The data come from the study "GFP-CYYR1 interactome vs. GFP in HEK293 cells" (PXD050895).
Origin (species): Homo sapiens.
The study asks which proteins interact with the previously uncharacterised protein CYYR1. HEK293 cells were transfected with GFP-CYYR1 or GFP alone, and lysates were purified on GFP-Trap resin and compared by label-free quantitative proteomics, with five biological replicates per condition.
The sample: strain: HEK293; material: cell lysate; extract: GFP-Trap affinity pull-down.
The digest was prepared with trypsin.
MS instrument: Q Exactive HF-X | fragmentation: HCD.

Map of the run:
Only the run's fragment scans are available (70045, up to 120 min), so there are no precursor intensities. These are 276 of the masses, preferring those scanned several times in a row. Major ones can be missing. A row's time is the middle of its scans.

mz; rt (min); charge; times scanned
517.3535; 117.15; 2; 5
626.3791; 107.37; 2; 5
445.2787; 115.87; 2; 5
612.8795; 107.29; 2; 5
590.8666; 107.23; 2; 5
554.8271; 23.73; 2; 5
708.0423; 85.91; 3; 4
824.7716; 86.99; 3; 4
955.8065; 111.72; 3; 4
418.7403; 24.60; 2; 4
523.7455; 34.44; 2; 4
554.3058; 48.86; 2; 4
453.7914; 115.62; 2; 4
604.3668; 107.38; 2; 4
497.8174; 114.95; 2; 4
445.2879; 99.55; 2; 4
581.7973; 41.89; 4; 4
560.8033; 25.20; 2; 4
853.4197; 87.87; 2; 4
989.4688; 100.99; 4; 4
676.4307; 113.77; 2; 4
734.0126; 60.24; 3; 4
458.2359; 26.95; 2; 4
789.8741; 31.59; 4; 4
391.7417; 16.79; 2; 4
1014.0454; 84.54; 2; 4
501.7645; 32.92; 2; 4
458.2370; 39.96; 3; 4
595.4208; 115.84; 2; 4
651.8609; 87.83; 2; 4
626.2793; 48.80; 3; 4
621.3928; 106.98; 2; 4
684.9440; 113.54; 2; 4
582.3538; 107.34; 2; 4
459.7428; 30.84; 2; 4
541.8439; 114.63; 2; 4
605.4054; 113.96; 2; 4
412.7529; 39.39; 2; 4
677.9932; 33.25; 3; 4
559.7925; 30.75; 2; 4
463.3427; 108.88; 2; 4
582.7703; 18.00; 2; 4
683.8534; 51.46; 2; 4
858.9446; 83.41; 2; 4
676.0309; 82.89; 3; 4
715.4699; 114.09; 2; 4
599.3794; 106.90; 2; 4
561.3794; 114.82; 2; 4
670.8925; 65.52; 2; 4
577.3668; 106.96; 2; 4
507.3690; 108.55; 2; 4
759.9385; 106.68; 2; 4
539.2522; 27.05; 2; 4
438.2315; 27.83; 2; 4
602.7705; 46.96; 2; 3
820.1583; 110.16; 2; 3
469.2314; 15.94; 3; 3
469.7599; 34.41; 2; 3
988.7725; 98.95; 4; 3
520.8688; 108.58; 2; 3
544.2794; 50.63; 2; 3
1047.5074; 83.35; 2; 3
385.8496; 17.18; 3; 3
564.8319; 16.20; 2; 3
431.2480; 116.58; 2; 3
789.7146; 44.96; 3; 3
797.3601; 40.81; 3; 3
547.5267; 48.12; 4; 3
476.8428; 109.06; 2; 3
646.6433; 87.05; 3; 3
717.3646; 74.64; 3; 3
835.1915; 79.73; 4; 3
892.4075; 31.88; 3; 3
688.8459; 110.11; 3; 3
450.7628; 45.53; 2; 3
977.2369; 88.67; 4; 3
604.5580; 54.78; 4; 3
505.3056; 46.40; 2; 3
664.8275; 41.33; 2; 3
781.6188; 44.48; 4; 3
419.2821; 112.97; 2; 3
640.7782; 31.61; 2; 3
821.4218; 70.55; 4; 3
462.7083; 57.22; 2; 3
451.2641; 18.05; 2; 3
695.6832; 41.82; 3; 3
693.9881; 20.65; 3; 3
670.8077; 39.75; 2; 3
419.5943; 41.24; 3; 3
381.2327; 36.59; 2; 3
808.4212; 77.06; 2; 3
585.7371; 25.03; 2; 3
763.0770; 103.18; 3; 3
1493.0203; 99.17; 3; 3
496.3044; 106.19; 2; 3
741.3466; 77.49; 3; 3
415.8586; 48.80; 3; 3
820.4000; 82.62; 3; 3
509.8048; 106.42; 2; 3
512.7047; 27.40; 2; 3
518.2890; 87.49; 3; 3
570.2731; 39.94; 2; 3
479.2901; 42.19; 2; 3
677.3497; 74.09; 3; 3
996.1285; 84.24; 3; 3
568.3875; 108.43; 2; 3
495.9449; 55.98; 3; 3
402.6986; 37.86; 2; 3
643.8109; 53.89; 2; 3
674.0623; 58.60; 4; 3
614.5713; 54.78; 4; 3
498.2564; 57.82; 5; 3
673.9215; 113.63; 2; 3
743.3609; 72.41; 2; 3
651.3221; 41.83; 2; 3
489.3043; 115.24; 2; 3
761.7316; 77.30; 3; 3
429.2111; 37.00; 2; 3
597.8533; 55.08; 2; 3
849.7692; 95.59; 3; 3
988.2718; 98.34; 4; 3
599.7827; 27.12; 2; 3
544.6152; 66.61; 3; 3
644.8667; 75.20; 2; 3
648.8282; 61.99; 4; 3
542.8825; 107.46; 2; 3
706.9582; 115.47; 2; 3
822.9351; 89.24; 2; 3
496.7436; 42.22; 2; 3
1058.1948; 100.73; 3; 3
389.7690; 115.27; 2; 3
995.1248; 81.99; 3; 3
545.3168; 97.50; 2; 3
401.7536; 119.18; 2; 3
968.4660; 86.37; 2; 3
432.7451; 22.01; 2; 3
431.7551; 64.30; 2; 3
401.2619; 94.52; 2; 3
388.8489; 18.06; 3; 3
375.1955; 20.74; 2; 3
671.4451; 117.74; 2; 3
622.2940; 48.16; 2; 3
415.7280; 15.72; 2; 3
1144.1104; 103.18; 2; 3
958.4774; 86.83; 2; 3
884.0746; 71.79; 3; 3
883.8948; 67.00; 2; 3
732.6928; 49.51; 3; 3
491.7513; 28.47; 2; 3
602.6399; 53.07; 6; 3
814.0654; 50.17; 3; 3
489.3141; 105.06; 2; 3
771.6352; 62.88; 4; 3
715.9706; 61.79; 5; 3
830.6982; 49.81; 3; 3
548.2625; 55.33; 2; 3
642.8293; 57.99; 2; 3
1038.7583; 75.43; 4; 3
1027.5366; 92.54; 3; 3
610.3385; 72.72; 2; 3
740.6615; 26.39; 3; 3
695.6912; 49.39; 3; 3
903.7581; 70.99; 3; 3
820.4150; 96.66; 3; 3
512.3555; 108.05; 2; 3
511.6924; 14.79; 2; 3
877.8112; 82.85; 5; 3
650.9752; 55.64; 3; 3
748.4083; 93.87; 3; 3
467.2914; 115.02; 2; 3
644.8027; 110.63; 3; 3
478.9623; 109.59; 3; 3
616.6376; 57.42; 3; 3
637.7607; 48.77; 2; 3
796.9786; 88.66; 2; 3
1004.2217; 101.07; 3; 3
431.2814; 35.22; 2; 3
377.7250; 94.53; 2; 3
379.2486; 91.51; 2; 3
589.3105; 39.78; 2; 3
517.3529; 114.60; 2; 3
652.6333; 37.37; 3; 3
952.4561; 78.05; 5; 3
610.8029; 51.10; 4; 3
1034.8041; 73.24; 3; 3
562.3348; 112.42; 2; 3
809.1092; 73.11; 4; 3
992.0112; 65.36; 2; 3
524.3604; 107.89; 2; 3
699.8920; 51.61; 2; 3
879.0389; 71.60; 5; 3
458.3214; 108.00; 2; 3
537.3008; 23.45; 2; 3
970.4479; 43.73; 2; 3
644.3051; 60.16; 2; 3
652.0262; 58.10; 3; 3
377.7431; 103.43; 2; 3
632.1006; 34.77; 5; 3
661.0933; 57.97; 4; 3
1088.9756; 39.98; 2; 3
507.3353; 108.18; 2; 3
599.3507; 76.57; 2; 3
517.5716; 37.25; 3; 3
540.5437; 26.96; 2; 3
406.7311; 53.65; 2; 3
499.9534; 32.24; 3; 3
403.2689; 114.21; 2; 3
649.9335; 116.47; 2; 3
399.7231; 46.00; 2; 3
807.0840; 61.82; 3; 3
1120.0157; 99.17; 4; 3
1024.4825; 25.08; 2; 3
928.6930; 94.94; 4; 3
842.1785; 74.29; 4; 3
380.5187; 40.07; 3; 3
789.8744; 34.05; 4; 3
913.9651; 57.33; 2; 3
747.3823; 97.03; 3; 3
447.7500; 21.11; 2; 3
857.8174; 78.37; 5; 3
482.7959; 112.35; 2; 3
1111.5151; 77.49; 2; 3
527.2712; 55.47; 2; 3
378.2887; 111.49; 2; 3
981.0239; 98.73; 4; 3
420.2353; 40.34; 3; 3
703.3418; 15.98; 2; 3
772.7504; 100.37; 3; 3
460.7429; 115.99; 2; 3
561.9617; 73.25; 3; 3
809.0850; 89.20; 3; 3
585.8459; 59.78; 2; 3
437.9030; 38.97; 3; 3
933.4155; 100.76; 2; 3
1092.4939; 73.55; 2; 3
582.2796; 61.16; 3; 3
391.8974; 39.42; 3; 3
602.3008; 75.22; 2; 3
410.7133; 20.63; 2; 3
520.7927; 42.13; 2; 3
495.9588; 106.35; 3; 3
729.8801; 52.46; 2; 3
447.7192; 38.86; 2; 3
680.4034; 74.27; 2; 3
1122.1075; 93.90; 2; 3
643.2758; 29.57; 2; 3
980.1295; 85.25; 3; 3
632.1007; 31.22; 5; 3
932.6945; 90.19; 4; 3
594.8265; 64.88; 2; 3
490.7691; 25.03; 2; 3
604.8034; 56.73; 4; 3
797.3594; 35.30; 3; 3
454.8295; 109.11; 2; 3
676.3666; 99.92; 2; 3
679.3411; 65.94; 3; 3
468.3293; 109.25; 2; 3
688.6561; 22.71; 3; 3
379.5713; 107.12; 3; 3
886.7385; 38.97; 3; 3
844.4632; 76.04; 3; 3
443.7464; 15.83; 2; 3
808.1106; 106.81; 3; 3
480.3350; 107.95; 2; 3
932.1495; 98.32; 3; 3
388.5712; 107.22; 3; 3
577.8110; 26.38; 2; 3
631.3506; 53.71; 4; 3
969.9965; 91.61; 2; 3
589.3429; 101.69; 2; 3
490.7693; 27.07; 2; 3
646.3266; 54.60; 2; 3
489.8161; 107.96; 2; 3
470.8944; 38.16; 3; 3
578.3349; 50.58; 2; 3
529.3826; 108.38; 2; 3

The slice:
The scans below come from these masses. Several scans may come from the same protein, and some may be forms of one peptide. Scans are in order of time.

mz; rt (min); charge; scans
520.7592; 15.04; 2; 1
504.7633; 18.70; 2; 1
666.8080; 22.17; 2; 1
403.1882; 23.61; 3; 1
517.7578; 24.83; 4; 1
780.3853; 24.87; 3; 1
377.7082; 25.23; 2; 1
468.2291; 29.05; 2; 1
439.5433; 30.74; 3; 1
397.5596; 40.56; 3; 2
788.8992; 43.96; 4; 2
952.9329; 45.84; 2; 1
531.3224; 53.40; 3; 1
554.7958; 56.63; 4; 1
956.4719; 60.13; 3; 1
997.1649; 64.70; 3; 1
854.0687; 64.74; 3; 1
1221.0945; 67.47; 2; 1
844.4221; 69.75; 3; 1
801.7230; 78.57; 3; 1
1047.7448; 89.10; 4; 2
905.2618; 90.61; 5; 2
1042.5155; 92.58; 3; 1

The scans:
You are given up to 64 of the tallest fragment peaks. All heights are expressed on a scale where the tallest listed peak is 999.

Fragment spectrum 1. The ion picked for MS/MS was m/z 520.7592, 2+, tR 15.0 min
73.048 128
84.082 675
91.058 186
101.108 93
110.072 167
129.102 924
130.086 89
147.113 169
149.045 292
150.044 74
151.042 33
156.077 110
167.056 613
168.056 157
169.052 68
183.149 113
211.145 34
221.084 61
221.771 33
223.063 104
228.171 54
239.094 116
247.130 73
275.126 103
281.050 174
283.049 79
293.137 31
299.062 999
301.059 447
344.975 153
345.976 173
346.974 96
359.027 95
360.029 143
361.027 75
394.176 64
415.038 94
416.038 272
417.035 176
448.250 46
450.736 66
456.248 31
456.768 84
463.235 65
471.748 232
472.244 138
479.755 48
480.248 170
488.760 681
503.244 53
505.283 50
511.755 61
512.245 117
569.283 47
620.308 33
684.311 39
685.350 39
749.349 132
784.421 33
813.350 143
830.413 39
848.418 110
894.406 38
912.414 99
Peak annotations:
m/z 84.08: immonium K-17
m/z 101.11: a1
m/z 129.10: y1-18
m/z 130.09: y1-17
m/z 147.11: y1
m/z 211.15: b2-17
m/z 228.17: b2
m/z 472.24: b4
m/z 488.76: p-64^2+
m/z 505.28: y4-64
m/z 511.76: p-18^2+
m/z 512.25: p-17^2+
m/z 569.28: y4
m/z 620.31: y5-64
m/z 684.31: y5
m/z 749.35: y6-64
m/z 813.35: y6
m/z 830.41: b7-64
m/z 848.42: y7-64
m/z 894.41: b7
m/z 912.41: y7
Shortlist:
  KVEDM(ox)M(ox)KK [0.90]
From: Elongation factor 2 (EEF2, P13639)

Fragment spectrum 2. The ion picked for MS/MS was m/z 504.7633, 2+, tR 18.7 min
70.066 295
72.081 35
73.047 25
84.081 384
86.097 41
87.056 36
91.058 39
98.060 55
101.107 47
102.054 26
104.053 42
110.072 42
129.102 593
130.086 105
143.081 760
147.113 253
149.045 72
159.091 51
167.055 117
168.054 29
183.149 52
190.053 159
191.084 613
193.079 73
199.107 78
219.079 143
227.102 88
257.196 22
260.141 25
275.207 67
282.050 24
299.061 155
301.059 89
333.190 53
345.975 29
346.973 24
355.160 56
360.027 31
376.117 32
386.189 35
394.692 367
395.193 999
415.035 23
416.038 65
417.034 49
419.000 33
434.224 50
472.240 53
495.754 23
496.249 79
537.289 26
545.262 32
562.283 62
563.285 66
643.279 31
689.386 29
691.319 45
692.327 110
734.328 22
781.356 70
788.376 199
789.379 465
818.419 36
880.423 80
Against scan 1, this peptide measures about 31.99 Da lighter. Shared peaks include scan 1's b4 and y1. Moved by the same mass: that scan's y4 to 537.29, y6 to 781.36, y7 to 880.42.
Peak annotations:
m/z 72.08: immonium V
m/z 84.08: immonium K-17
m/z 101.11: a1
m/z 102.05: immonium E
m/z 104.05: immonium M
m/z 129.10: y1-18
m/z 130.09: y1-17
m/z 147.11: y1
m/z 257.20: y2-18
m/z 275.21: y2
m/z 472.24: b4
m/z 495.75: p-18^2+
m/z 496.25: p-17^2+
m/z 537.29: y4
m/z 781.36: y6
m/z 880.42: y7
Shortlist:
  KVEDMMKK [0.90]
From: Elongation factor 2 (EEF2, P13639)

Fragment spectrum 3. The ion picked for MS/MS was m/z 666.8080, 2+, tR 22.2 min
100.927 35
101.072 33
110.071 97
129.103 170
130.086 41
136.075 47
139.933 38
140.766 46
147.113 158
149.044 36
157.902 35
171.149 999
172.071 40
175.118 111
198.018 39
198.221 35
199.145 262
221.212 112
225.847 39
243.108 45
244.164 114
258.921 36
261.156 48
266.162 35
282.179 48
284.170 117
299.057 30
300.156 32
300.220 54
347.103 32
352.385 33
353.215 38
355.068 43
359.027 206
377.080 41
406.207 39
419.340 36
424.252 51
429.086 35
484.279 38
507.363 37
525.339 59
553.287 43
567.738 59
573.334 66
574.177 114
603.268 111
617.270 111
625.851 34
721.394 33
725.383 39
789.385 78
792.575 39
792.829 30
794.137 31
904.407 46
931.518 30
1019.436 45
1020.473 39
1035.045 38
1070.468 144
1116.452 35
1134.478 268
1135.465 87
Peak annotations:
m/z 110.07: immonium H
m/z 129.10: y1-18
m/z 130.09: y1-17
m/z 147.11: y1
m/z 171.15: a2
m/z 199.15: b2
m/z 266.16: y2-18
m/z 284.17: y2
m/z 484.28: y4
m/z 567.74: y10^2+
m/z 617.27: y11^2+
m/z 789.39: y7
m/z 904.41: y8
m/z 1019.44: y9
m/z 1070.47: y10-64
m/z 1116.45: y10-18
m/z 1134.48: y10
Shortlist:
  VVDDDGM(ox)TSLHK [0.99]
From: Ankyrin repeat domain-containing protein 39 (ANKRD39, Q53RE8)

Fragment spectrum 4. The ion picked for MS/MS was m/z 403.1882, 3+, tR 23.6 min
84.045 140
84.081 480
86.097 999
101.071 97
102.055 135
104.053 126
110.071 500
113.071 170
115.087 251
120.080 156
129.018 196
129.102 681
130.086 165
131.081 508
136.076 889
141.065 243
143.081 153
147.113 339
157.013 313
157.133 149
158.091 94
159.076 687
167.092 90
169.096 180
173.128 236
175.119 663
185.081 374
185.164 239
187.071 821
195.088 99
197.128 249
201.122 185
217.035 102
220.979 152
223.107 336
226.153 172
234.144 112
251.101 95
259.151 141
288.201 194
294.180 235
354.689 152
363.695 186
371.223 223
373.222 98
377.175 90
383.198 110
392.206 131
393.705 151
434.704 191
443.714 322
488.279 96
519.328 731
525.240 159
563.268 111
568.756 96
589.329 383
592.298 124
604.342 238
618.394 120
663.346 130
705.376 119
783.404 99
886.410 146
Peak annotations:
m/z 84.05: immonium E-18
m/z 86.10: immonium L/I
m/z 102.06: immonium E
m/z 110.07: immonium H
m/z 131.08: a2
m/z 136.08: immonium Y
m/z 141.07: b2-18
m/z 158.09: y1-17
m/z 159.08: b2
m/z 167.09: internal GH-28
m/z 175.12: y1
m/z 195.09: internal GH
m/z 223.11: internal SY-28
m/z 251.10: internal SY
m/z 354.69: y6-18^2+
m/z 363.70: y6^2+
m/z 383.20: y7-18^2+
m/z 392.21: y7^2+
m/z 434.70: y8-18^2+
m/z 443.71: y8^2+
m/z 488.28: y4
m/z 525.24: y9^2+
m/z 568.76: y10^2+
m/z 589.33: y5
m/z 783.40: y7
m/z 886.41: y8
Shortlist:
  ASYCGHTEIAR [0.99]
From: Ankyrin repeat domain-containing protein 39 (ANKRD39, Q53RE8)

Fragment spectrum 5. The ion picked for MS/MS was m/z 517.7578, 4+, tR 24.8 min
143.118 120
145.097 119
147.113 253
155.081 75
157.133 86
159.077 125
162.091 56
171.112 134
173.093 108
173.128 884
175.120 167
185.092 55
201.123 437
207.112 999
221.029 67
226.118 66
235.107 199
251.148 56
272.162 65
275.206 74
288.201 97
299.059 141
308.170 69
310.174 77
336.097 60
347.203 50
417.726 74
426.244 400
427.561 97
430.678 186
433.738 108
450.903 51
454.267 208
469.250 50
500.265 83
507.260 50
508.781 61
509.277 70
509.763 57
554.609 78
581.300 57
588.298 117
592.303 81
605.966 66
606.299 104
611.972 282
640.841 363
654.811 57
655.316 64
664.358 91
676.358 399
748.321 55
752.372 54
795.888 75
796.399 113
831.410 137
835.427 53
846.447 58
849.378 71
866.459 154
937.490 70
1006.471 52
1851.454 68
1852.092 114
Peak annotations:
m/z 147.11: y1
m/z 207.11: a2
m/z 235.11: b2
m/z 310.17: y2
m/z 433.74: y7^2+
m/z 554.61: y14^3+
m/z 588.30: y15^3+
m/z 611.97: y16^3+
m/z 752.37: y12^2+
m/z 795.89: y13^2+
m/z 831.41: y14^2+
m/z 866.46: y7
Shortlist:
  SFATASHRNTEEEGLKYK [0.90]
From: Bcl-2-associated transcription factor 1 (BCLAF1, Q9NYF8)

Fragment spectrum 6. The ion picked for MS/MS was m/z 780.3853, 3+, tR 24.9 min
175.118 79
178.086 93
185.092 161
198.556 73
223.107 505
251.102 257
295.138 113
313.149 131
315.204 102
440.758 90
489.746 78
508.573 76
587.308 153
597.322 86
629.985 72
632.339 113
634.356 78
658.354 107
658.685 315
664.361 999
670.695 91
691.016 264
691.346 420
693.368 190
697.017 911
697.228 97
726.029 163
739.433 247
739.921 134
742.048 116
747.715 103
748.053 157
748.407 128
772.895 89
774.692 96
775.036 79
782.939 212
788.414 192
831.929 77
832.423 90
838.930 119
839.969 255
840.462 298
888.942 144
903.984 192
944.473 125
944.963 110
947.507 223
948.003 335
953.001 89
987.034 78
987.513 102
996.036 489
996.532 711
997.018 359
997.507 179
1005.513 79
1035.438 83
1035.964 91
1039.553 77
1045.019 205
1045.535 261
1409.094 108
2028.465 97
Peak annotations:
m/z 223.11: a2
m/z 251.10: b2
m/z 295.14: internal PSQ-18
m/z 313.15: internal PSQ
m/z 315.20: y3
m/z 440.76: y8-98^2+
m/z 489.75: y8^2+
m/z 634.36: y11-98^2+
m/z 697.02: y18^3+
m/z 726.03: y19^3+
m/z 739.43: y13-98^2+
m/z 747.72: p-98^3+
m/z 748.05: p-98^3+ isotope
m/z 782.94: y14-98^2+
m/z 788.41: y13^2+
m/z 831.93: y14^2+
m/z 839.97: y15-98^2+
m/z 888.94: y15^2+
m/z 903.98: y16-98^2+
m/z 944.47: y16-17^2+
m/z 947.51: y17-98^2+
m/z 948.00: y17-98^2+ isotope
m/z 996.04: y18-98^2+
m/z 996.53: y18-98^2+ isotope
m/z 1039.55: y19-98^2+
m/z 1045.02: y18^2+
Shortlist:
  YSPSQNSPIHHIPSRRS(ph)PAK [0.75]
  YSPSQNSPIHHIPS(ph)RRSPAK [0.25]
From: Bcl-2-associated transcription factor 1 (BCLAF1, Q9NYF8)

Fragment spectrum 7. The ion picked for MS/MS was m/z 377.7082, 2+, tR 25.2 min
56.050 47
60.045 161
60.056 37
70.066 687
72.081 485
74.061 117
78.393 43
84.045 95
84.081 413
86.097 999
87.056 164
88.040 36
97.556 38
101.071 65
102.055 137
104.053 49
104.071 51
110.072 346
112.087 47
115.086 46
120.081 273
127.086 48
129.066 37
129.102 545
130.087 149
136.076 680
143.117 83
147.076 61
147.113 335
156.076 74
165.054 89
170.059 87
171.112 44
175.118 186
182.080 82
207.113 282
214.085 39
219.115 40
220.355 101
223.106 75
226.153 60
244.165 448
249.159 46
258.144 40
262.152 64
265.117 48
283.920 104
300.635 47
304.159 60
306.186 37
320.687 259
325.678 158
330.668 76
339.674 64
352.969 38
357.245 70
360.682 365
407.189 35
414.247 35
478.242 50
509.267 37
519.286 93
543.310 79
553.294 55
Peak annotations:
m/z 70.07: immonium P
m/z 84.08: immonium K-17
m/z 86.10: immonium L/I
m/z 87.06: a1
m/z 88.04: immonium D
m/z 129.10: y1-18
m/z 130.09: y1-17
m/z 147.11: y1
m/z 226.15: y2-18
m/z 244.17: y2
m/z 320.69: y6^2+
m/z 357.25: y3
m/z 543.31: y5
Shortlist:
  NPADLPK [0.95]
From: Elongation factor 2 (EEF2, P13639)

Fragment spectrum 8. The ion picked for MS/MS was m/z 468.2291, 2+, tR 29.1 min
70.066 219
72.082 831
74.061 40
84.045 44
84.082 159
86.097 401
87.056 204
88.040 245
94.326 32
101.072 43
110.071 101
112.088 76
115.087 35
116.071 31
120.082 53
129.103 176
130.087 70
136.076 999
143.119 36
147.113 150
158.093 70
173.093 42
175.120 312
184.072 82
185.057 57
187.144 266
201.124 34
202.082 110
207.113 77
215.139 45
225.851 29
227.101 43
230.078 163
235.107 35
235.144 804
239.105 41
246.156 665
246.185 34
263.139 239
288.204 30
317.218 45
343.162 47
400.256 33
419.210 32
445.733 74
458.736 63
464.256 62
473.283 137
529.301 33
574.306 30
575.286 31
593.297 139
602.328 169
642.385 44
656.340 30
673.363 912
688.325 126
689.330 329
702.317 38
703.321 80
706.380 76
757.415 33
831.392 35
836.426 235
Peak annotations:
m/z 84.05: immonium E-18
m/z 84.08: immonium K-17
m/z 86.10: immonium L/I
m/z 87.06: a1
m/z 88.04: immonium D
m/z 129.10: y1-18
m/z 130.09: y1-17
m/z 147.11: y1
m/z 202.08: a2
m/z 230.08: b2
m/z 317.22: y3
m/z 343.16: b3
m/z 400.26: y4-64
m/z 464.26: y4
m/z 529.30: y5-64
m/z 575.29: y5-18
m/z 593.30: y5
m/z 642.39: y6-64
m/z 706.38: y6
Shortlist:
  NDLEM(ox)GIK [0.99]
From: Target of EGR1 protein 1 (TOE1, Q96GM8)
Probable second peptide in the scan: VYAENAIR (2+), giving y1 175.12, b2 263.14, y2 288.20, y4 473.28, y5 602.33, y6 673.36, y7 836.43

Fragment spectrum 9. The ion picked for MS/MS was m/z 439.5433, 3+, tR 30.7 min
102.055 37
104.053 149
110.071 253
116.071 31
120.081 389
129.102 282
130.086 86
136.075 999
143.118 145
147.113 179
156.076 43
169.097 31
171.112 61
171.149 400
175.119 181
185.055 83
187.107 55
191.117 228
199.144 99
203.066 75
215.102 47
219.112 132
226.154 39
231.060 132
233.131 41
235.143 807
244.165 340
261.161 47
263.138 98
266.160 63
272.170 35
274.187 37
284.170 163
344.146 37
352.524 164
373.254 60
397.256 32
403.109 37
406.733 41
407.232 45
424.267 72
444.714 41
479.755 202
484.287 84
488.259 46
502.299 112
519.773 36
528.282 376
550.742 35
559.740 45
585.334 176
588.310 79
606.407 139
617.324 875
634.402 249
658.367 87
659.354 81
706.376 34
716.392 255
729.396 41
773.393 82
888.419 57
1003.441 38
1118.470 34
Relative to scan 3, this peptide measures about 15.99 Da lighter. The peaks in common include scan 3's b2, y1, y2 and y4. Moved by the same mass, divided by the ion's charge: that scan's y7 to 773.39, y8 to 888.42, y9 to 1003.44, y10 to 1118.47, y10^2+ to 559.74.
Peak annotations:
m/z 104.05: immonium M
m/z 110.07: immonium H
m/z 129.10: y1-18
m/z 130.09: y1-17
m/z 147.11: y1
m/z 171.15: a2
m/z 199.14: b2
m/z 266.16: y2-18
m/z 284.17: y2
m/z 397.26: y3
m/z 403.11: internal DDDG
m/z 444.71: y8^2+
m/z 484.29: y4
m/z 550.74: y10-18^2+
m/z 559.74: y10^2+
m/z 585.33: y5
m/z 773.39: y7
m/z 888.42: y8
m/z 1003.44: y9
m/z 1118.47: y10
Shortlist:
  VVDDDGMTSLHK [0.99]
From: Ankyrin repeat domain-containing protein 39 (ANKRD39, Q53RE8)

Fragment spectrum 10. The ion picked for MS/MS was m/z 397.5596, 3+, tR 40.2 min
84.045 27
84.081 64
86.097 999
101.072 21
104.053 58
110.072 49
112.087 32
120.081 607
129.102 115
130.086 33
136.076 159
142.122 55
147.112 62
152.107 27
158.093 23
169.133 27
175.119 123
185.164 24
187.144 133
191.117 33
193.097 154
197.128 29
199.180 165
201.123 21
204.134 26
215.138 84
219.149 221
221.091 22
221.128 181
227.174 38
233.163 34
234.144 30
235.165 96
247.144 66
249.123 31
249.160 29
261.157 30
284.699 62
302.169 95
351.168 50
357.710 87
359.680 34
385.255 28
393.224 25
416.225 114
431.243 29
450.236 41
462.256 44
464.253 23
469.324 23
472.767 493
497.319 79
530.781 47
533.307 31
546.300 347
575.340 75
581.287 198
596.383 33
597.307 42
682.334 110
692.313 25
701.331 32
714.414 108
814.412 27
Peak annotations:
m/z 86.10: immonium L/I
m/z 112.09: immonium R-17
m/z 120.08: immonium F
m/z 158.09: y1-17
m/z 175.12: y1
m/z 199.18: internal LL-28
m/z 219.15: a2
m/z 227.17: internal LL
m/z 247.14: b2
m/z 302.17: y5^2+
m/z 351.17: y6-17^2+
m/z 359.68: y6^2+
m/z 416.23: y7^2+
m/z 464.25: y8-17^2+
m/z 472.77: y8^2+
m/z 546.30: y9^2+
m/z 701.33: y6-17
m/z 814.41: y7-17
Shortlist:
  VFLLDRGNTR [0.99]
From: Bcl-2-associated transcription factor 1 (BCLAF1, Q9NYF8)

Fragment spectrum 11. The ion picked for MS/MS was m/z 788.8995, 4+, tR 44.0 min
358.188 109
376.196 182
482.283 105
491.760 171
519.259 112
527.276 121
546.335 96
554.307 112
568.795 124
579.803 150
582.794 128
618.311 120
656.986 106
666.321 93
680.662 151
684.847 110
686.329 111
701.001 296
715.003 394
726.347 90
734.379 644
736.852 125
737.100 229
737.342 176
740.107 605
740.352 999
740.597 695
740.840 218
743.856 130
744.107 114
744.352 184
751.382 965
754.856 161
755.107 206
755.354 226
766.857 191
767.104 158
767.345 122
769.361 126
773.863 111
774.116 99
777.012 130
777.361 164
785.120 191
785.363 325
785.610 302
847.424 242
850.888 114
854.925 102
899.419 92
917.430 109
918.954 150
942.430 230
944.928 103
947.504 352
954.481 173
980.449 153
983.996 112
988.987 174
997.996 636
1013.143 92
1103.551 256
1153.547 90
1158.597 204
Peak annotations:
m/z 376.20: y7^2+
m/z 482.28: y4
m/z 579.80: y11^2+
m/z 684.85: b13^2+
m/z 734.38: b14^2+
m/z 751.38: y7
m/z 854.93: b17^2+
m/z 918.95: b18^2+
m/z 947.50: y9
m/z 954.48: b19^2+
m/z 988.99: b20-18^2+
m/z 998.00: b20^2+
m/z 1103.55: b22^2+
m/z 1158.60: y11
Shortlist:
  AARPEIADRATSEVPGSQASPNPVPGDGLHR [0.90]
From: Target of EGR1 protein 1 (TOE1, Q96GM8)

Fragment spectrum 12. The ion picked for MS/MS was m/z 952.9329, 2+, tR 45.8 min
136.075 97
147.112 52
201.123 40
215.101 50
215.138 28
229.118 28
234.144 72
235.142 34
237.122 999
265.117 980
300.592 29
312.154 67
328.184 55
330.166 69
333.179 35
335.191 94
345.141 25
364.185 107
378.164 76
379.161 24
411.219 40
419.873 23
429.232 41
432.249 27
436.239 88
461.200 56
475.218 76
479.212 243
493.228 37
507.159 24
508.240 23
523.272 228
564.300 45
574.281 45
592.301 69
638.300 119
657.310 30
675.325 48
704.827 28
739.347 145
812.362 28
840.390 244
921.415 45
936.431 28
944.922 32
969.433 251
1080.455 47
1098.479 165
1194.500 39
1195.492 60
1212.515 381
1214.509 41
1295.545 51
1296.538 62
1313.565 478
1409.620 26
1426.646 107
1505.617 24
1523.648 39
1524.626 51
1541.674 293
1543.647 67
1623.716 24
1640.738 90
Peak annotations:
m/z 136.08: immonium Y
m/z 147.11: y1
m/z 201.12: internal DL-28
m/z 215.10: internal VD
m/z 215.14: internal LT
m/z 229.12: internal DL
m/z 234.14: y2
m/z 237.12: a2
m/z 265.12: b2
m/z 312.15: internal DLT-18
m/z 328.18: internal VDL
m/z 330.17: internal DLT
m/z 335.19: y3
m/z 345.14: internal TNE
m/z 364.19: b3
m/z 378.16: internal YVD
m/z 429.23: internal VDLT
m/z 436.24: y4
m/z 461.20: b4-18
m/z 479.21: b4
m/z 523.27: y5
m/z 564.30: a5
m/z 574.28: b5-18
m/z 592.30: b5
m/z 638.30: y6
m/z 675.33: b6-18
m/z 704.83: y13-18^2+
m/z 739.35: y7
m/z 812.36: y15-17^2+
m/z 840.39: y8
m/z 936.43: b8
m/z 969.43: y9
m/z 1080.46: y10-18
m/z 1098.48: y10
m/z 1194.50: y11-18
m/z 1195.49: y11-17
m/z 1212.52: y11
m/z 1295.55: y12-18
m/z 1296.54: y12-17
m/z 1313.57: y12
m/z 1409.62: y13-17
m/z 1426.65: y13
m/z 1541.67: y14
m/z 1623.72: y15-17
m/z 1640.74: y15
Shortlist:
  TYVDLTNEETTDSTTSK [0.99]
From: Tyrosyl-DNA phosphodiesterase 2 (TDP2, O95551)

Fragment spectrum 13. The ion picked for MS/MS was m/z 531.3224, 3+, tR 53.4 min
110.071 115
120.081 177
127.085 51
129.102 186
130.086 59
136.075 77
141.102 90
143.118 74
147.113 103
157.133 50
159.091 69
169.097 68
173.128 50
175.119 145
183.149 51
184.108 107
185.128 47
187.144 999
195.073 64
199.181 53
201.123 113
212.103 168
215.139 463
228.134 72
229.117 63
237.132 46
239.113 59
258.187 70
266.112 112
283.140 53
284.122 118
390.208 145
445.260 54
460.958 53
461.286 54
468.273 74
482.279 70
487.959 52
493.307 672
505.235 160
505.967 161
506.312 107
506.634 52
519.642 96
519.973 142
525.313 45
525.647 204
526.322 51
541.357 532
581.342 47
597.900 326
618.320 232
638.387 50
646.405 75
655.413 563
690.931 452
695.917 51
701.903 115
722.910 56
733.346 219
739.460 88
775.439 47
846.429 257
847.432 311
Peak annotations:
m/z 175.12: y1
m/z 184.11: a2
m/z 212.10: b2
m/z 258.19: y4^2+
m/z 266.11: b3-17
m/z 283.14: b3
m/z 284.12: internal PAD
m/z 460.96: y12^3+
m/z 493.31: y13^3+
m/z 525.31: p-18^3+
m/z 525.65: p-17^3+
m/z 541.36: y9^2+
m/z 597.90: y10^2+
m/z 646.41: y11-18^2+
m/z 655.41: y11^2+
m/z 690.93: y12^2+
m/z 739.46: y13^2+
Shortlist:
  NPADLPKLVEGLK(me3)R [0.65]
  NPADLPK(me3)LVEGLKR [0.20]
  anything else [0.15]
From: Elongation factor 2 (EEF2, P13639)

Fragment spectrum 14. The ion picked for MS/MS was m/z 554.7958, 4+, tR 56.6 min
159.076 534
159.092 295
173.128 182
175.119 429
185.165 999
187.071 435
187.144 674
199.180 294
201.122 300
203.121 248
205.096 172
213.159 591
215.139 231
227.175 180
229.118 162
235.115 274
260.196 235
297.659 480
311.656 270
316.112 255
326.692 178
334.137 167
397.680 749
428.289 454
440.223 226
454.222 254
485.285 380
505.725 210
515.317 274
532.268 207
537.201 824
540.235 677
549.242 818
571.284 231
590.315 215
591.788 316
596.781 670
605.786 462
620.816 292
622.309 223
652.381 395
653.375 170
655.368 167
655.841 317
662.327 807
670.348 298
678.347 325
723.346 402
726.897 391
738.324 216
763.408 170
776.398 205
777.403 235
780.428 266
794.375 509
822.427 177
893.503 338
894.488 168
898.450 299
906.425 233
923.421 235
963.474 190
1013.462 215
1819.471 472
Peak annotations:
m/z 260.20: y2
m/z 311.66: b6^2+
m/z 326.69: y6^2+
m/z 397.68: b8^2+
m/z 428.29: y4
m/z 454.22: b9^2+
m/z 505.73: b10^2+
m/z 515.32: y5
m/z 540.24: b11-18^2+
m/z 549.24: b11^2+
m/z 596.78: b12-18^2+
m/z 605.79: b12^2+
m/z 622.31: b6
m/z 652.38: y6
m/z 655.37: y12^2+
m/z 662.33: b13^2+
m/z 763.41: y7-17
m/z 780.43: y7
Shortlist:
  AAERGHGDICSLLLQHSPALK [0.99]
From: Ankyrin repeat domain-containing protein 39 (ANKRD39, Q53RE8)

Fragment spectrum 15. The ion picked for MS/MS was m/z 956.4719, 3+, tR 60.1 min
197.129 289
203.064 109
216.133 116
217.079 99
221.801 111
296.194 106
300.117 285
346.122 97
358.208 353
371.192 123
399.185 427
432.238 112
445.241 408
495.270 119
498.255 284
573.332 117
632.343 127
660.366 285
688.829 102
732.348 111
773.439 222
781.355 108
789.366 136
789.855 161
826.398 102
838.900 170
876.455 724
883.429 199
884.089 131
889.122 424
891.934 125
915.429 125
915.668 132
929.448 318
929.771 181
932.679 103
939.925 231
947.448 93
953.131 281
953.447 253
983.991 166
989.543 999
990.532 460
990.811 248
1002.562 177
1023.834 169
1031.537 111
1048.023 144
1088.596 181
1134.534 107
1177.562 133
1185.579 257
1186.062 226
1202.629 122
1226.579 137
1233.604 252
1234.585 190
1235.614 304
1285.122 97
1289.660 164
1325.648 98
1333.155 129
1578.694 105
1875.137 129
Peak annotations:
m/z 197.13: internal PV
m/z 203.06: b2
m/z 216.13: internal SK
m/z 217.08: internal SE
m/z 296.19: internal PVV
m/z 300.12: b3
m/z 346.12: internal SEE
m/z 358.21: y3
m/z 371.19: a4
m/z 399.19: b4
m/z 445.24: y4
m/z 495.27: y9^2+
m/z 498.26: b5
m/z 573.33: y5
m/z 660.37: y6
m/z 773.44: y7
m/z 781.36: b14-17^2+
m/z 789.86: b14^2+
m/z 876.46: y8
m/z 939.93: b17^2+
m/z 989.54: y9
m/z 1088.60: y10
m/z 1134.53: b10
m/z 1185.58: y21^2+
m/z 1202.63: y11
m/z 1226.58: y22-17^2+
m/z 1233.60: b11
m/z 1289.66: y12
m/z 1333.16: y24^2+
m/z 1578.69: b14
Shortlist:
  SDPVVSYRETVSEESNVLCLSKSPNK [0.99]
From: Elongation factor 2 (EEF2, P13639)

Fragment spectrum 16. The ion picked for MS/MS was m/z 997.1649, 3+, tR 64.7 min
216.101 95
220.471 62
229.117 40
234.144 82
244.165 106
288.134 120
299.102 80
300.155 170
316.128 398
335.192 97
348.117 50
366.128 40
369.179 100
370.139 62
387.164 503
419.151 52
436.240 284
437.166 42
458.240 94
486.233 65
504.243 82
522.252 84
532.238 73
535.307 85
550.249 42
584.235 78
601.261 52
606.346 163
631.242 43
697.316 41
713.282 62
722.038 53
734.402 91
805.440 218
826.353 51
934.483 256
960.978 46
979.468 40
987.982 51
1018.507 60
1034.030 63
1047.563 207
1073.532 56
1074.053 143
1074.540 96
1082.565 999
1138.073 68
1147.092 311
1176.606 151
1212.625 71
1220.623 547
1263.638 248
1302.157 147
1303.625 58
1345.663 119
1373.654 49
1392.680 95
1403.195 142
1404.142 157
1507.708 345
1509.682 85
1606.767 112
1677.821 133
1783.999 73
Peak annotations:
m/z 244.17: y2
m/z 300.16: b3
m/z 348.12: internal N(deam)SY-18
m/z 366.13: internal N(deam)SY
m/z 369.18: b4-18
m/z 522.25: a5
m/z 532.24: b5-18
m/z 550.25: b5
m/z 697.32: b6
m/z 826.35: b7
m/z 1034.03: y18^2+
m/z 1074.05: y19-17^2+
m/z 1082.57: y19^2+
m/z 1138.07: y20-18^2+
m/z 1147.09: y20^2+
m/z 1220.62: y21^2+
m/z 1302.16: y22^2+
m/z 1345.66: y23^2+
m/z 1373.65: b24^2+
m/z 1403.20: y24^2+
Shortlist:
  ALN(deam)SYFEPPVEESALERRPETISEPK [0.90]
From: Tyrosyl-DNA phosphodiesterase 2 (TDP2, O95551)

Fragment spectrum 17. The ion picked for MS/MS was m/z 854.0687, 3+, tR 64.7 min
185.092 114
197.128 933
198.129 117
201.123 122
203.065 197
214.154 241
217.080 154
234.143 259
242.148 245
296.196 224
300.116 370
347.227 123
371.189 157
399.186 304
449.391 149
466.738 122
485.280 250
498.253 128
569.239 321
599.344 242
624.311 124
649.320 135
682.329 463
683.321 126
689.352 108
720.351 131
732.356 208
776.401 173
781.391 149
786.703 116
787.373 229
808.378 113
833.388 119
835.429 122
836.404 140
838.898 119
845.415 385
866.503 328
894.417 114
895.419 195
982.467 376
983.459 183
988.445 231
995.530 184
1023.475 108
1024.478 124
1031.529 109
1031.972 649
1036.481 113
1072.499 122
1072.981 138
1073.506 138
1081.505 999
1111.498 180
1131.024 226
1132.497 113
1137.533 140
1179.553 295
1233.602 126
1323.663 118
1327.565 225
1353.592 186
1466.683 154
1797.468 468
Compared with scan 15, the neutral mass is about 307.21 Da lighter. Recurring here: scan 15's b2, b3, b4, b5 and b11. Shifted by that mass: that scan's y8 to 569.24 (y4 here), y9 to 682.33 (y5 here), y10 to 781.39 (y6 here), y11 to 895.42 (y7 here), y12 to 982.47 (y8 here).
Peak annotations:
m/z 197.13: internal PV
m/z 198.13: internal PV isotope
m/z 201.12: internal TV
m/z 203.07: b2
m/z 217.08: internal SE
m/z 234.14: y2
m/z 296.20: internal PVV
m/z 300.12: b3
m/z 347.23: y3
m/z 371.19: a4
m/z 399.19: b4
m/z 498.25: b5
m/z 569.24: y4
m/z 682.33: y5
m/z 781.39: y6
m/z 833.39: b15^2+
m/z 895.42: y7
m/z 982.47: y8
m/z 988.45: y16^2+
m/z 1023.48: y17-17^2+
m/z 1031.97: y17^2+
m/z 1072.50: y18-18^2+
m/z 1072.98: y18-17^2+
m/z 1081.51: y18^2+
m/z 1111.50: y9
m/z 1131.02: y19^2+
m/z 1179.55: y20^2+
m/z 1233.60: b11
m/z 1327.57: y11
Shortlist:
  SDPVVSYRETVSEESNVLC(cys)LSK [0.90]
From: Elongation factor 2 (EEF2, P13639)

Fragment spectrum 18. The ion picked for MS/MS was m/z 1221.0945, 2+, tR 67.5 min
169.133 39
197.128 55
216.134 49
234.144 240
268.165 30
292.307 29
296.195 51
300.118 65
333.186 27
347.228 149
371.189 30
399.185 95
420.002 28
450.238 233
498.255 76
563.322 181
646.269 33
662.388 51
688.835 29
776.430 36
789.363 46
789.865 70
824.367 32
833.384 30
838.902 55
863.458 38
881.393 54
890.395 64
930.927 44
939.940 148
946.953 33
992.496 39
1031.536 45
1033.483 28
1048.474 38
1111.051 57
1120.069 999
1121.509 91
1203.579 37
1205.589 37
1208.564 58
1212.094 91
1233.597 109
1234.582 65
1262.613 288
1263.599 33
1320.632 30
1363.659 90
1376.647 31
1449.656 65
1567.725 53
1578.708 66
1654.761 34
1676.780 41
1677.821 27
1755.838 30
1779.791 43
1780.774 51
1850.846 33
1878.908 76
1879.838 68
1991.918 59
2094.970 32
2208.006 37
Compared with scan 17, this peptide measures about 119.01 Da lighter. Recurring here: that scan's b3, b4, b5, b11, b15^2+, y2 and y3. Moved by the same mass: scan 17's y4 to 450.24, y5 to 563.32, y6 to 662.39, y8 to 863.46, y9 to 992.50.
Peak annotations:
m/z 169.13: internal PV-28
m/z 197.13: internal PV
m/z 216.13: y2-18
m/z 234.14: y2
m/z 296.20: internal PVV
m/z 300.12: b3
m/z 347.23: y3
m/z 371.19: a4
m/z 399.19: b4
m/z 450.24: y4
m/z 498.26: b5
m/z 563.32: y5
m/z 662.39: y6
m/z 776.43: y7
m/z 789.87: b14^2+
m/z 824.37: b15-18^2+
m/z 833.38: b15^2+
m/z 838.90: y15-17^2+
m/z 863.46: y8
m/z 881.39: b16-18^2+
m/z 890.40: b16^2+
m/z 930.93: b17-18^2+
m/z 939.94: b17^2+
m/z 992.50: y9
m/z 1033.48: b9
m/z 1111.05: y20-18^2+
m/z 1120.07: y20^2+
m/z 1208.56: y11
m/z 1212.09: p-18^2+
m/z 1233.60: b11
m/z 1320.63: b12
m/z 1578.71: b14
m/z 1779.79: b16
m/z 1878.91: b17
m/z 1991.92: b18
m/z 2094.97: b19
m/z 2208.01: b20
Shortlist:
  SDPVVSYRETVSEESNVLCLSK [0.99]
From: Elongation factor 2 (EEF2, P13639)

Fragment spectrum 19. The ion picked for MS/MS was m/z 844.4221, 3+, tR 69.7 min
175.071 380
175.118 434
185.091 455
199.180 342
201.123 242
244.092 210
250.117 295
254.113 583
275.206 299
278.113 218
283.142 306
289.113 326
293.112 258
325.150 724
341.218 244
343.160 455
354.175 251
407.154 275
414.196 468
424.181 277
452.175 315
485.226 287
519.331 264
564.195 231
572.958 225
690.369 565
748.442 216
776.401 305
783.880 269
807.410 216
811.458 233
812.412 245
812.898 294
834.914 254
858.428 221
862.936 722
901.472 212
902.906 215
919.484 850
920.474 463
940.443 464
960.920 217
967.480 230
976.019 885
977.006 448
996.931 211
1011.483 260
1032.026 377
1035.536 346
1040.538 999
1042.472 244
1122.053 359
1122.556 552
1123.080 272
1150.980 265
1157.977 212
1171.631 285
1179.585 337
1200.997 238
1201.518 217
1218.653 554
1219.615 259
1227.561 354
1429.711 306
Peak annotations:
m/z 175.07: b2
m/z 275.21: y2
m/z 289.11: b3
m/z 407.15: internal NYE
m/z 424.18: a4
m/z 452.18: b4
m/z 519.33: y4
m/z 564.20: b5-17
m/z 812.41: y14^2+
m/z 862.94: y15^2+
m/z 919.48: y16^2+
m/z 976.02: y17^2+
m/z 1032.03: y18-17^2+
m/z 1040.54: y18^2+
Shortlist:
  SSNYEIITGHEEGYFTAIMLKK [0.90]
From: Tyrosyl-DNA phosphodiesterase 2 (TDP2, O95551)

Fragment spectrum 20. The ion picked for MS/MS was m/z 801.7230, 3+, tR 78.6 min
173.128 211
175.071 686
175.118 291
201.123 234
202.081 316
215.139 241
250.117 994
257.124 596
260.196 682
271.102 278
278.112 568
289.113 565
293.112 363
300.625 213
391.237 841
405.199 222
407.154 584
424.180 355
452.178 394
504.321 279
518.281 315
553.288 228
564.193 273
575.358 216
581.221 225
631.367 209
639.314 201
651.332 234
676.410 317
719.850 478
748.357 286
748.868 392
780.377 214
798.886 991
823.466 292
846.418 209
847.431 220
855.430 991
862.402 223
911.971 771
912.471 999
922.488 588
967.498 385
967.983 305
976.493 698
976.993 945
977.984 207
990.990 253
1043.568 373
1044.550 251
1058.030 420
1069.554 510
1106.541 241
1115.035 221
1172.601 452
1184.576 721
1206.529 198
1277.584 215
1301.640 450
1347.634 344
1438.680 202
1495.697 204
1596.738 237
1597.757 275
Relative to scan 19, the neutral mass is about 128.10 Da lighter. The peaks in common include that scan's b2, b3 and b4. Moved by the same mass, divided by the ion's charge: that scan's y4 to 391.24 (y3 here), y14^2+ to 748.36 (y13^2+ here), y15^2+ to 798.89 (y14^2+ here), y16^2+ to 855.43 (y15^2+ here), y17^2+ to 911.97 (y16^2+ here).
Peak annotations:
m/z 175.07: b2
m/z 202.08: internal SN
m/z 215.14: internal IT
m/z 250.12: internal NY-28
m/z 260.20: y2
m/z 271.10: b3-18
m/z 278.11: internal NY
m/z 289.11: b3
m/z 293.11: internal YE
m/z 391.24: y3
m/z 407.15: internal NYE
m/z 424.18: a4
m/z 452.18: b4
m/z 504.32: y4
m/z 564.19: b5-17
m/z 575.36: y5
m/z 581.22: b5
m/z 651.33: y11^2+
m/z 676.41: y6
m/z 719.85: y12^2+
m/z 748.36: y13^2+
m/z 798.89: y14^2+
m/z 823.47: y7
m/z 846.42: y15-18^2+
m/z 855.43: y15^2+
m/z 911.97: y16^2+
m/z 912.47: y16^2+ isotope
m/z 967.50: y17-18^2+
m/z 967.98: y17-17^2+
m/z 976.49: y17^2+
m/z 976.99: y17^2+ isotope
m/z 1043.57: y9
m/z 1058.03: y18^2+
m/z 1106.54: y19-17^2+
m/z 1115.04: y19^2+
m/z 1172.60: y10
m/z 1301.64: y11
m/z 1438.68: y12
Shortlist:
  SSNYEIITGHEEGYFTAIMLK [0.99]
From: Tyrosyl-DNA phosphodiesterase 2 (TDP2, O95551)

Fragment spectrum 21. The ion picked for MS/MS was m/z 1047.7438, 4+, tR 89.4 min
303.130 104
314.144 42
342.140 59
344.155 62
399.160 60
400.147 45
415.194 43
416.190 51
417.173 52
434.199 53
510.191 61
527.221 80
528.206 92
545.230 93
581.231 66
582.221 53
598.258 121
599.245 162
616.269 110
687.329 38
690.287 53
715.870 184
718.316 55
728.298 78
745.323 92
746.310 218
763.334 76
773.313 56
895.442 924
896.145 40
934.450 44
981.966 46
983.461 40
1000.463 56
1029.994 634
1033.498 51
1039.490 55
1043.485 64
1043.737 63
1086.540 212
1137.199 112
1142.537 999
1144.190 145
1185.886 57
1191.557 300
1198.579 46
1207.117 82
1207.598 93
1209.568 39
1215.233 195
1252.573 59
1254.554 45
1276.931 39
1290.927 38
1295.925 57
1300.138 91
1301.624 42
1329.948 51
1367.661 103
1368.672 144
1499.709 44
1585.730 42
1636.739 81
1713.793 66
Peak annotations:
m/z 303.13: b3
m/z 314.14: internal GGQA
m/z 342.14: b4-18
m/z 344.16: internal TGGQ
m/z 399.16: b5-18
m/z 400.15: b5-17
m/z 417.17: b5
m/z 527.22: b6-18
m/z 528.21: b6-17
m/z 545.23: b6
m/z 598.26: b7-18
m/z 599.25: b7-17
m/z 616.27: b7
m/z 690.29: internal PQCVFD
m/z 715.87: y13^2+
m/z 745.32: b8-18
m/z 746.31: b8-17
m/z 763.33: b8
m/z 895.44: y16^2+
m/z 1029.99: y19^2+
m/z 1043.49: p-17^4+
m/z 1043.74: p-17^4+ isotope
m/z 1086.54: y20^2+
m/z 1142.54: b21^2+
m/z 1191.56: y31^3+
m/z 1198.58: y22-17^2+
m/z 1207.12: y22^2+
m/z 1215.23: y32^3+
m/z 1276.93: y34^3+
m/z 1300.14: y23^2+
m/z 1367.66: y37^3+
m/z 1368.67: y24^2+
m/z 1499.71: y26^2+
Shortlist:
  SNTGGQAFPQCVFDHWQILPGDPFDNSSRPSQVVAETR [0.90]
From: Elongation factor 2 (EEF2, P13639)

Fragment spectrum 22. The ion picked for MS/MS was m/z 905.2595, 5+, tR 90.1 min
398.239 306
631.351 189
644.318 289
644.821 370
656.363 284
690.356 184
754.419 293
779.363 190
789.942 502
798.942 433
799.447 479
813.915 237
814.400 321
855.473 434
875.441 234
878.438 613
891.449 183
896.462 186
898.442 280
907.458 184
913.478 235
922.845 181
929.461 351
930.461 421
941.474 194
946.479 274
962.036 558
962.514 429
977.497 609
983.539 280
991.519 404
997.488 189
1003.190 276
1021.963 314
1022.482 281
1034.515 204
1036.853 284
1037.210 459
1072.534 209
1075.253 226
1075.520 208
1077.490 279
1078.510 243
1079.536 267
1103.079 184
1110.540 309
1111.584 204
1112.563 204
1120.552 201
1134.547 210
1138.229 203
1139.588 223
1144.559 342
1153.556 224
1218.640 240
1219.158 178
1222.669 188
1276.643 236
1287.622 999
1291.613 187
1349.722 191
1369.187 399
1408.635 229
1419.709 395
Peak annotations:
m/z 398.24: internal AIVN
m/z 631.35: b5
m/z 644.32: y11^2+
m/z 644.82: y11^2+ isotope
m/z 656.36: b11^2+
m/z 754.42: b13-18^2+
m/z 789.94: b14-18^2+
m/z 798.94: b14^2+
m/z 799.45: b14^2+ isotope
m/z 813.92: y14^2+
m/z 855.47: b15^2+
m/z 878.44: y15^2+
m/z 962.04: b17^2+
m/z 997.49: b27^3+
m/z 1021.96: y18^2+
m/z 1077.49: y9
m/z 1110.54: b30^3+
m/z 1287.62: y11
Shortlist:
  LVRFDPLGHYLLTAIVNPSNQQGDDEPEIPIDGTELSHYR selected as M+3 [0.80]
  LVRFDPLGHYLLTAIVNPSN(deam)QQGDDEPEIPIDGTELSHYR selected as M+2 [0.05]
From: Activating molecule in BECN1-regulated autophagy protein 1 (AMBRA1, Q9C0C7)

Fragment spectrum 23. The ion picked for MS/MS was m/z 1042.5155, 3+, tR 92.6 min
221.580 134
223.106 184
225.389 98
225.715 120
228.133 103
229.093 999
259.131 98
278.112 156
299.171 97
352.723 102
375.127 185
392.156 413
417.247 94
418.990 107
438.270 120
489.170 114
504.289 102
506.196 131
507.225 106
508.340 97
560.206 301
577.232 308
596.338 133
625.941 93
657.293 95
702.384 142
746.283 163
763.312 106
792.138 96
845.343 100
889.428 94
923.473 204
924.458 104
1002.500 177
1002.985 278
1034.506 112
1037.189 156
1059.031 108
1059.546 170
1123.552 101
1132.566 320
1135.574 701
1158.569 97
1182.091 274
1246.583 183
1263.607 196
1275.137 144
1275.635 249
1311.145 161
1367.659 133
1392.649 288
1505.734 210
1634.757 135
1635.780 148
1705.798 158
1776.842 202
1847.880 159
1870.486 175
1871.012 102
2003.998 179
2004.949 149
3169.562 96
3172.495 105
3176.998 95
Peak annotations:
m/z 228.13: internal GVA
m/z 229.09: b2
m/z 278.11: internal NY
m/z 299.17: internal GVAA
m/z 375.13: b3-17
m/z 392.16: b3
m/z 417.25: internal VFIG
m/z 438.27: y3
m/z 489.17: b4-17
m/z 506.20: b4
m/z 560.21: b5-17
m/z 577.23: b5
m/z 596.34: y5
m/z 746.28: b6-17
m/z 763.31: b6
m/z 845.34: b7-17
m/z 923.47: y8
m/z 924.46: y17^2+
m/z 1002.50: y19^2+
m/z 1059.03: y20^2+
m/z 1123.55: y21-18^2+
m/z 1132.57: y21^2+
m/z 1135.57: y10
m/z 1182.09: y22^2+
m/z 1246.58: y11-17
m/z 1263.61: y11
m/z 1275.14: y23^2+
m/z 1275.64: y23^2+ isotope
m/z 1392.65: y12
m/z 1505.73: y13
m/z 1705.80: y15
m/z 1776.84: y16
m/z 1847.88: y17
m/z 2004.00: y19
Shortlist:
  NNYNAWVFIGVAAAELEQPDQAQSAYKK [0.99]
From: Superkiller complex protein 3 (SKIC3, Q6PGP7)

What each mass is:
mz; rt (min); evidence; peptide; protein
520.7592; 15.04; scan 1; KVEDM(ox)M(ox)KK; EEF2
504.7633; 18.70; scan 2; KVEDMMKK; EEF2
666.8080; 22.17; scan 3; VVDDDGM(ox)TSLHK; ANKRD39
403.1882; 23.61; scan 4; ASYCGHTEIAR; ANKRD39
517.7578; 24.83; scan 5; SFATASHRNTEEEGLKYK; BCLAF1
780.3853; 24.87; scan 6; YSPSQNSPIHHIPSRRS(ph)PAK (site uncertain); BCLAF1
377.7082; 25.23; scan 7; NPADLPK; EEF2
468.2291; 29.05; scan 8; NDLEM(ox)GIK; TOE1
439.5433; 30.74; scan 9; VVDDDGMTSLHK; ANKRD39
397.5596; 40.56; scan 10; VFLLDRGNTR; BCLAF1
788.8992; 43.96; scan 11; AARPEIADRATSEVPGSQASPNPVPGDGLHR; TOE1
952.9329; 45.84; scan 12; TYVDLTNEETTDSTTSK; TDP2
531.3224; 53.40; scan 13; NPADLPKLVEGLK(me3)R (site uncertain); EEF2
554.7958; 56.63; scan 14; AAERGHGDICSLLLQHSPALK; ANKRD39
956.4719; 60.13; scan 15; SDPVVSYRETVSEESNVLCLSKSPNK; EEF2
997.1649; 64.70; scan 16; ALN(deam)SYFEPPVEESALERRPETISEPK; TDP2
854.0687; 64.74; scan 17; SDPVVSYRETVSEESNVLC(cys)LSK; EEF2
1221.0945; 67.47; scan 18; SDPVVSYRETVSEESNVLCLSK; EEF2
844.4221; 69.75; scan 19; SSNYEIITGHEEGYFTAIMLKK; TDP2
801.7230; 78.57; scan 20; SSNYEIITGHEEGYFTAIMLK; TDP2
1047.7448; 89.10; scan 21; SNTGGQAFPQCVFDHWQILPGDPFDNSSRPSQVVAETR; EEF2
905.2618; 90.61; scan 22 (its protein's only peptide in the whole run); LVRFDPLGHYLLTAIVNPSNQQGDDEPEIPIDGTELSHYR selected as M+3 (uncertain); AMBRA1 (rests on one peptide)
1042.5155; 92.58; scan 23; NNYNAWVFIGVAAAELEQPDQAQSAYKK; SKIC3

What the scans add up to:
- Scans 1, 2, 7, 13, 15, 17, 18 and 21: 6 peptides of Elongation factor 2 (EEF2, P13639). These scans cover residues 252-259, 513-526, 573-598 and 802-839 of its 858 residues.
- Scans 3, 4, 9 and 14: 3 peptides of Ankyrin repeat domain-containing protein 39 (ANKRD39, Q53RE8). These scans cover residues 104-114 and 125-157 of its 183 residues.
- Scans 5, 6 and 10: 3 peptides of Bcl-2-associated transcription factor 1 (BCLAF1, Q9NYF8). These scans cover residues 284-303, 347-356 and 422-439 of its 920 residues.
- Scans 8 and 11: 2 peptides of Target of EGR1 protein 1 (TOE1, Q96GM8). These scans cover residues 401-439 of its 510 residues.
- Scans 12, 16, 19 and 20: 4 peptides of Tyrosyl-DNA phosphodiesterase 2 (TDP2, O95551). These scans cover residues 57-99 and 165-186 of its 362 residues.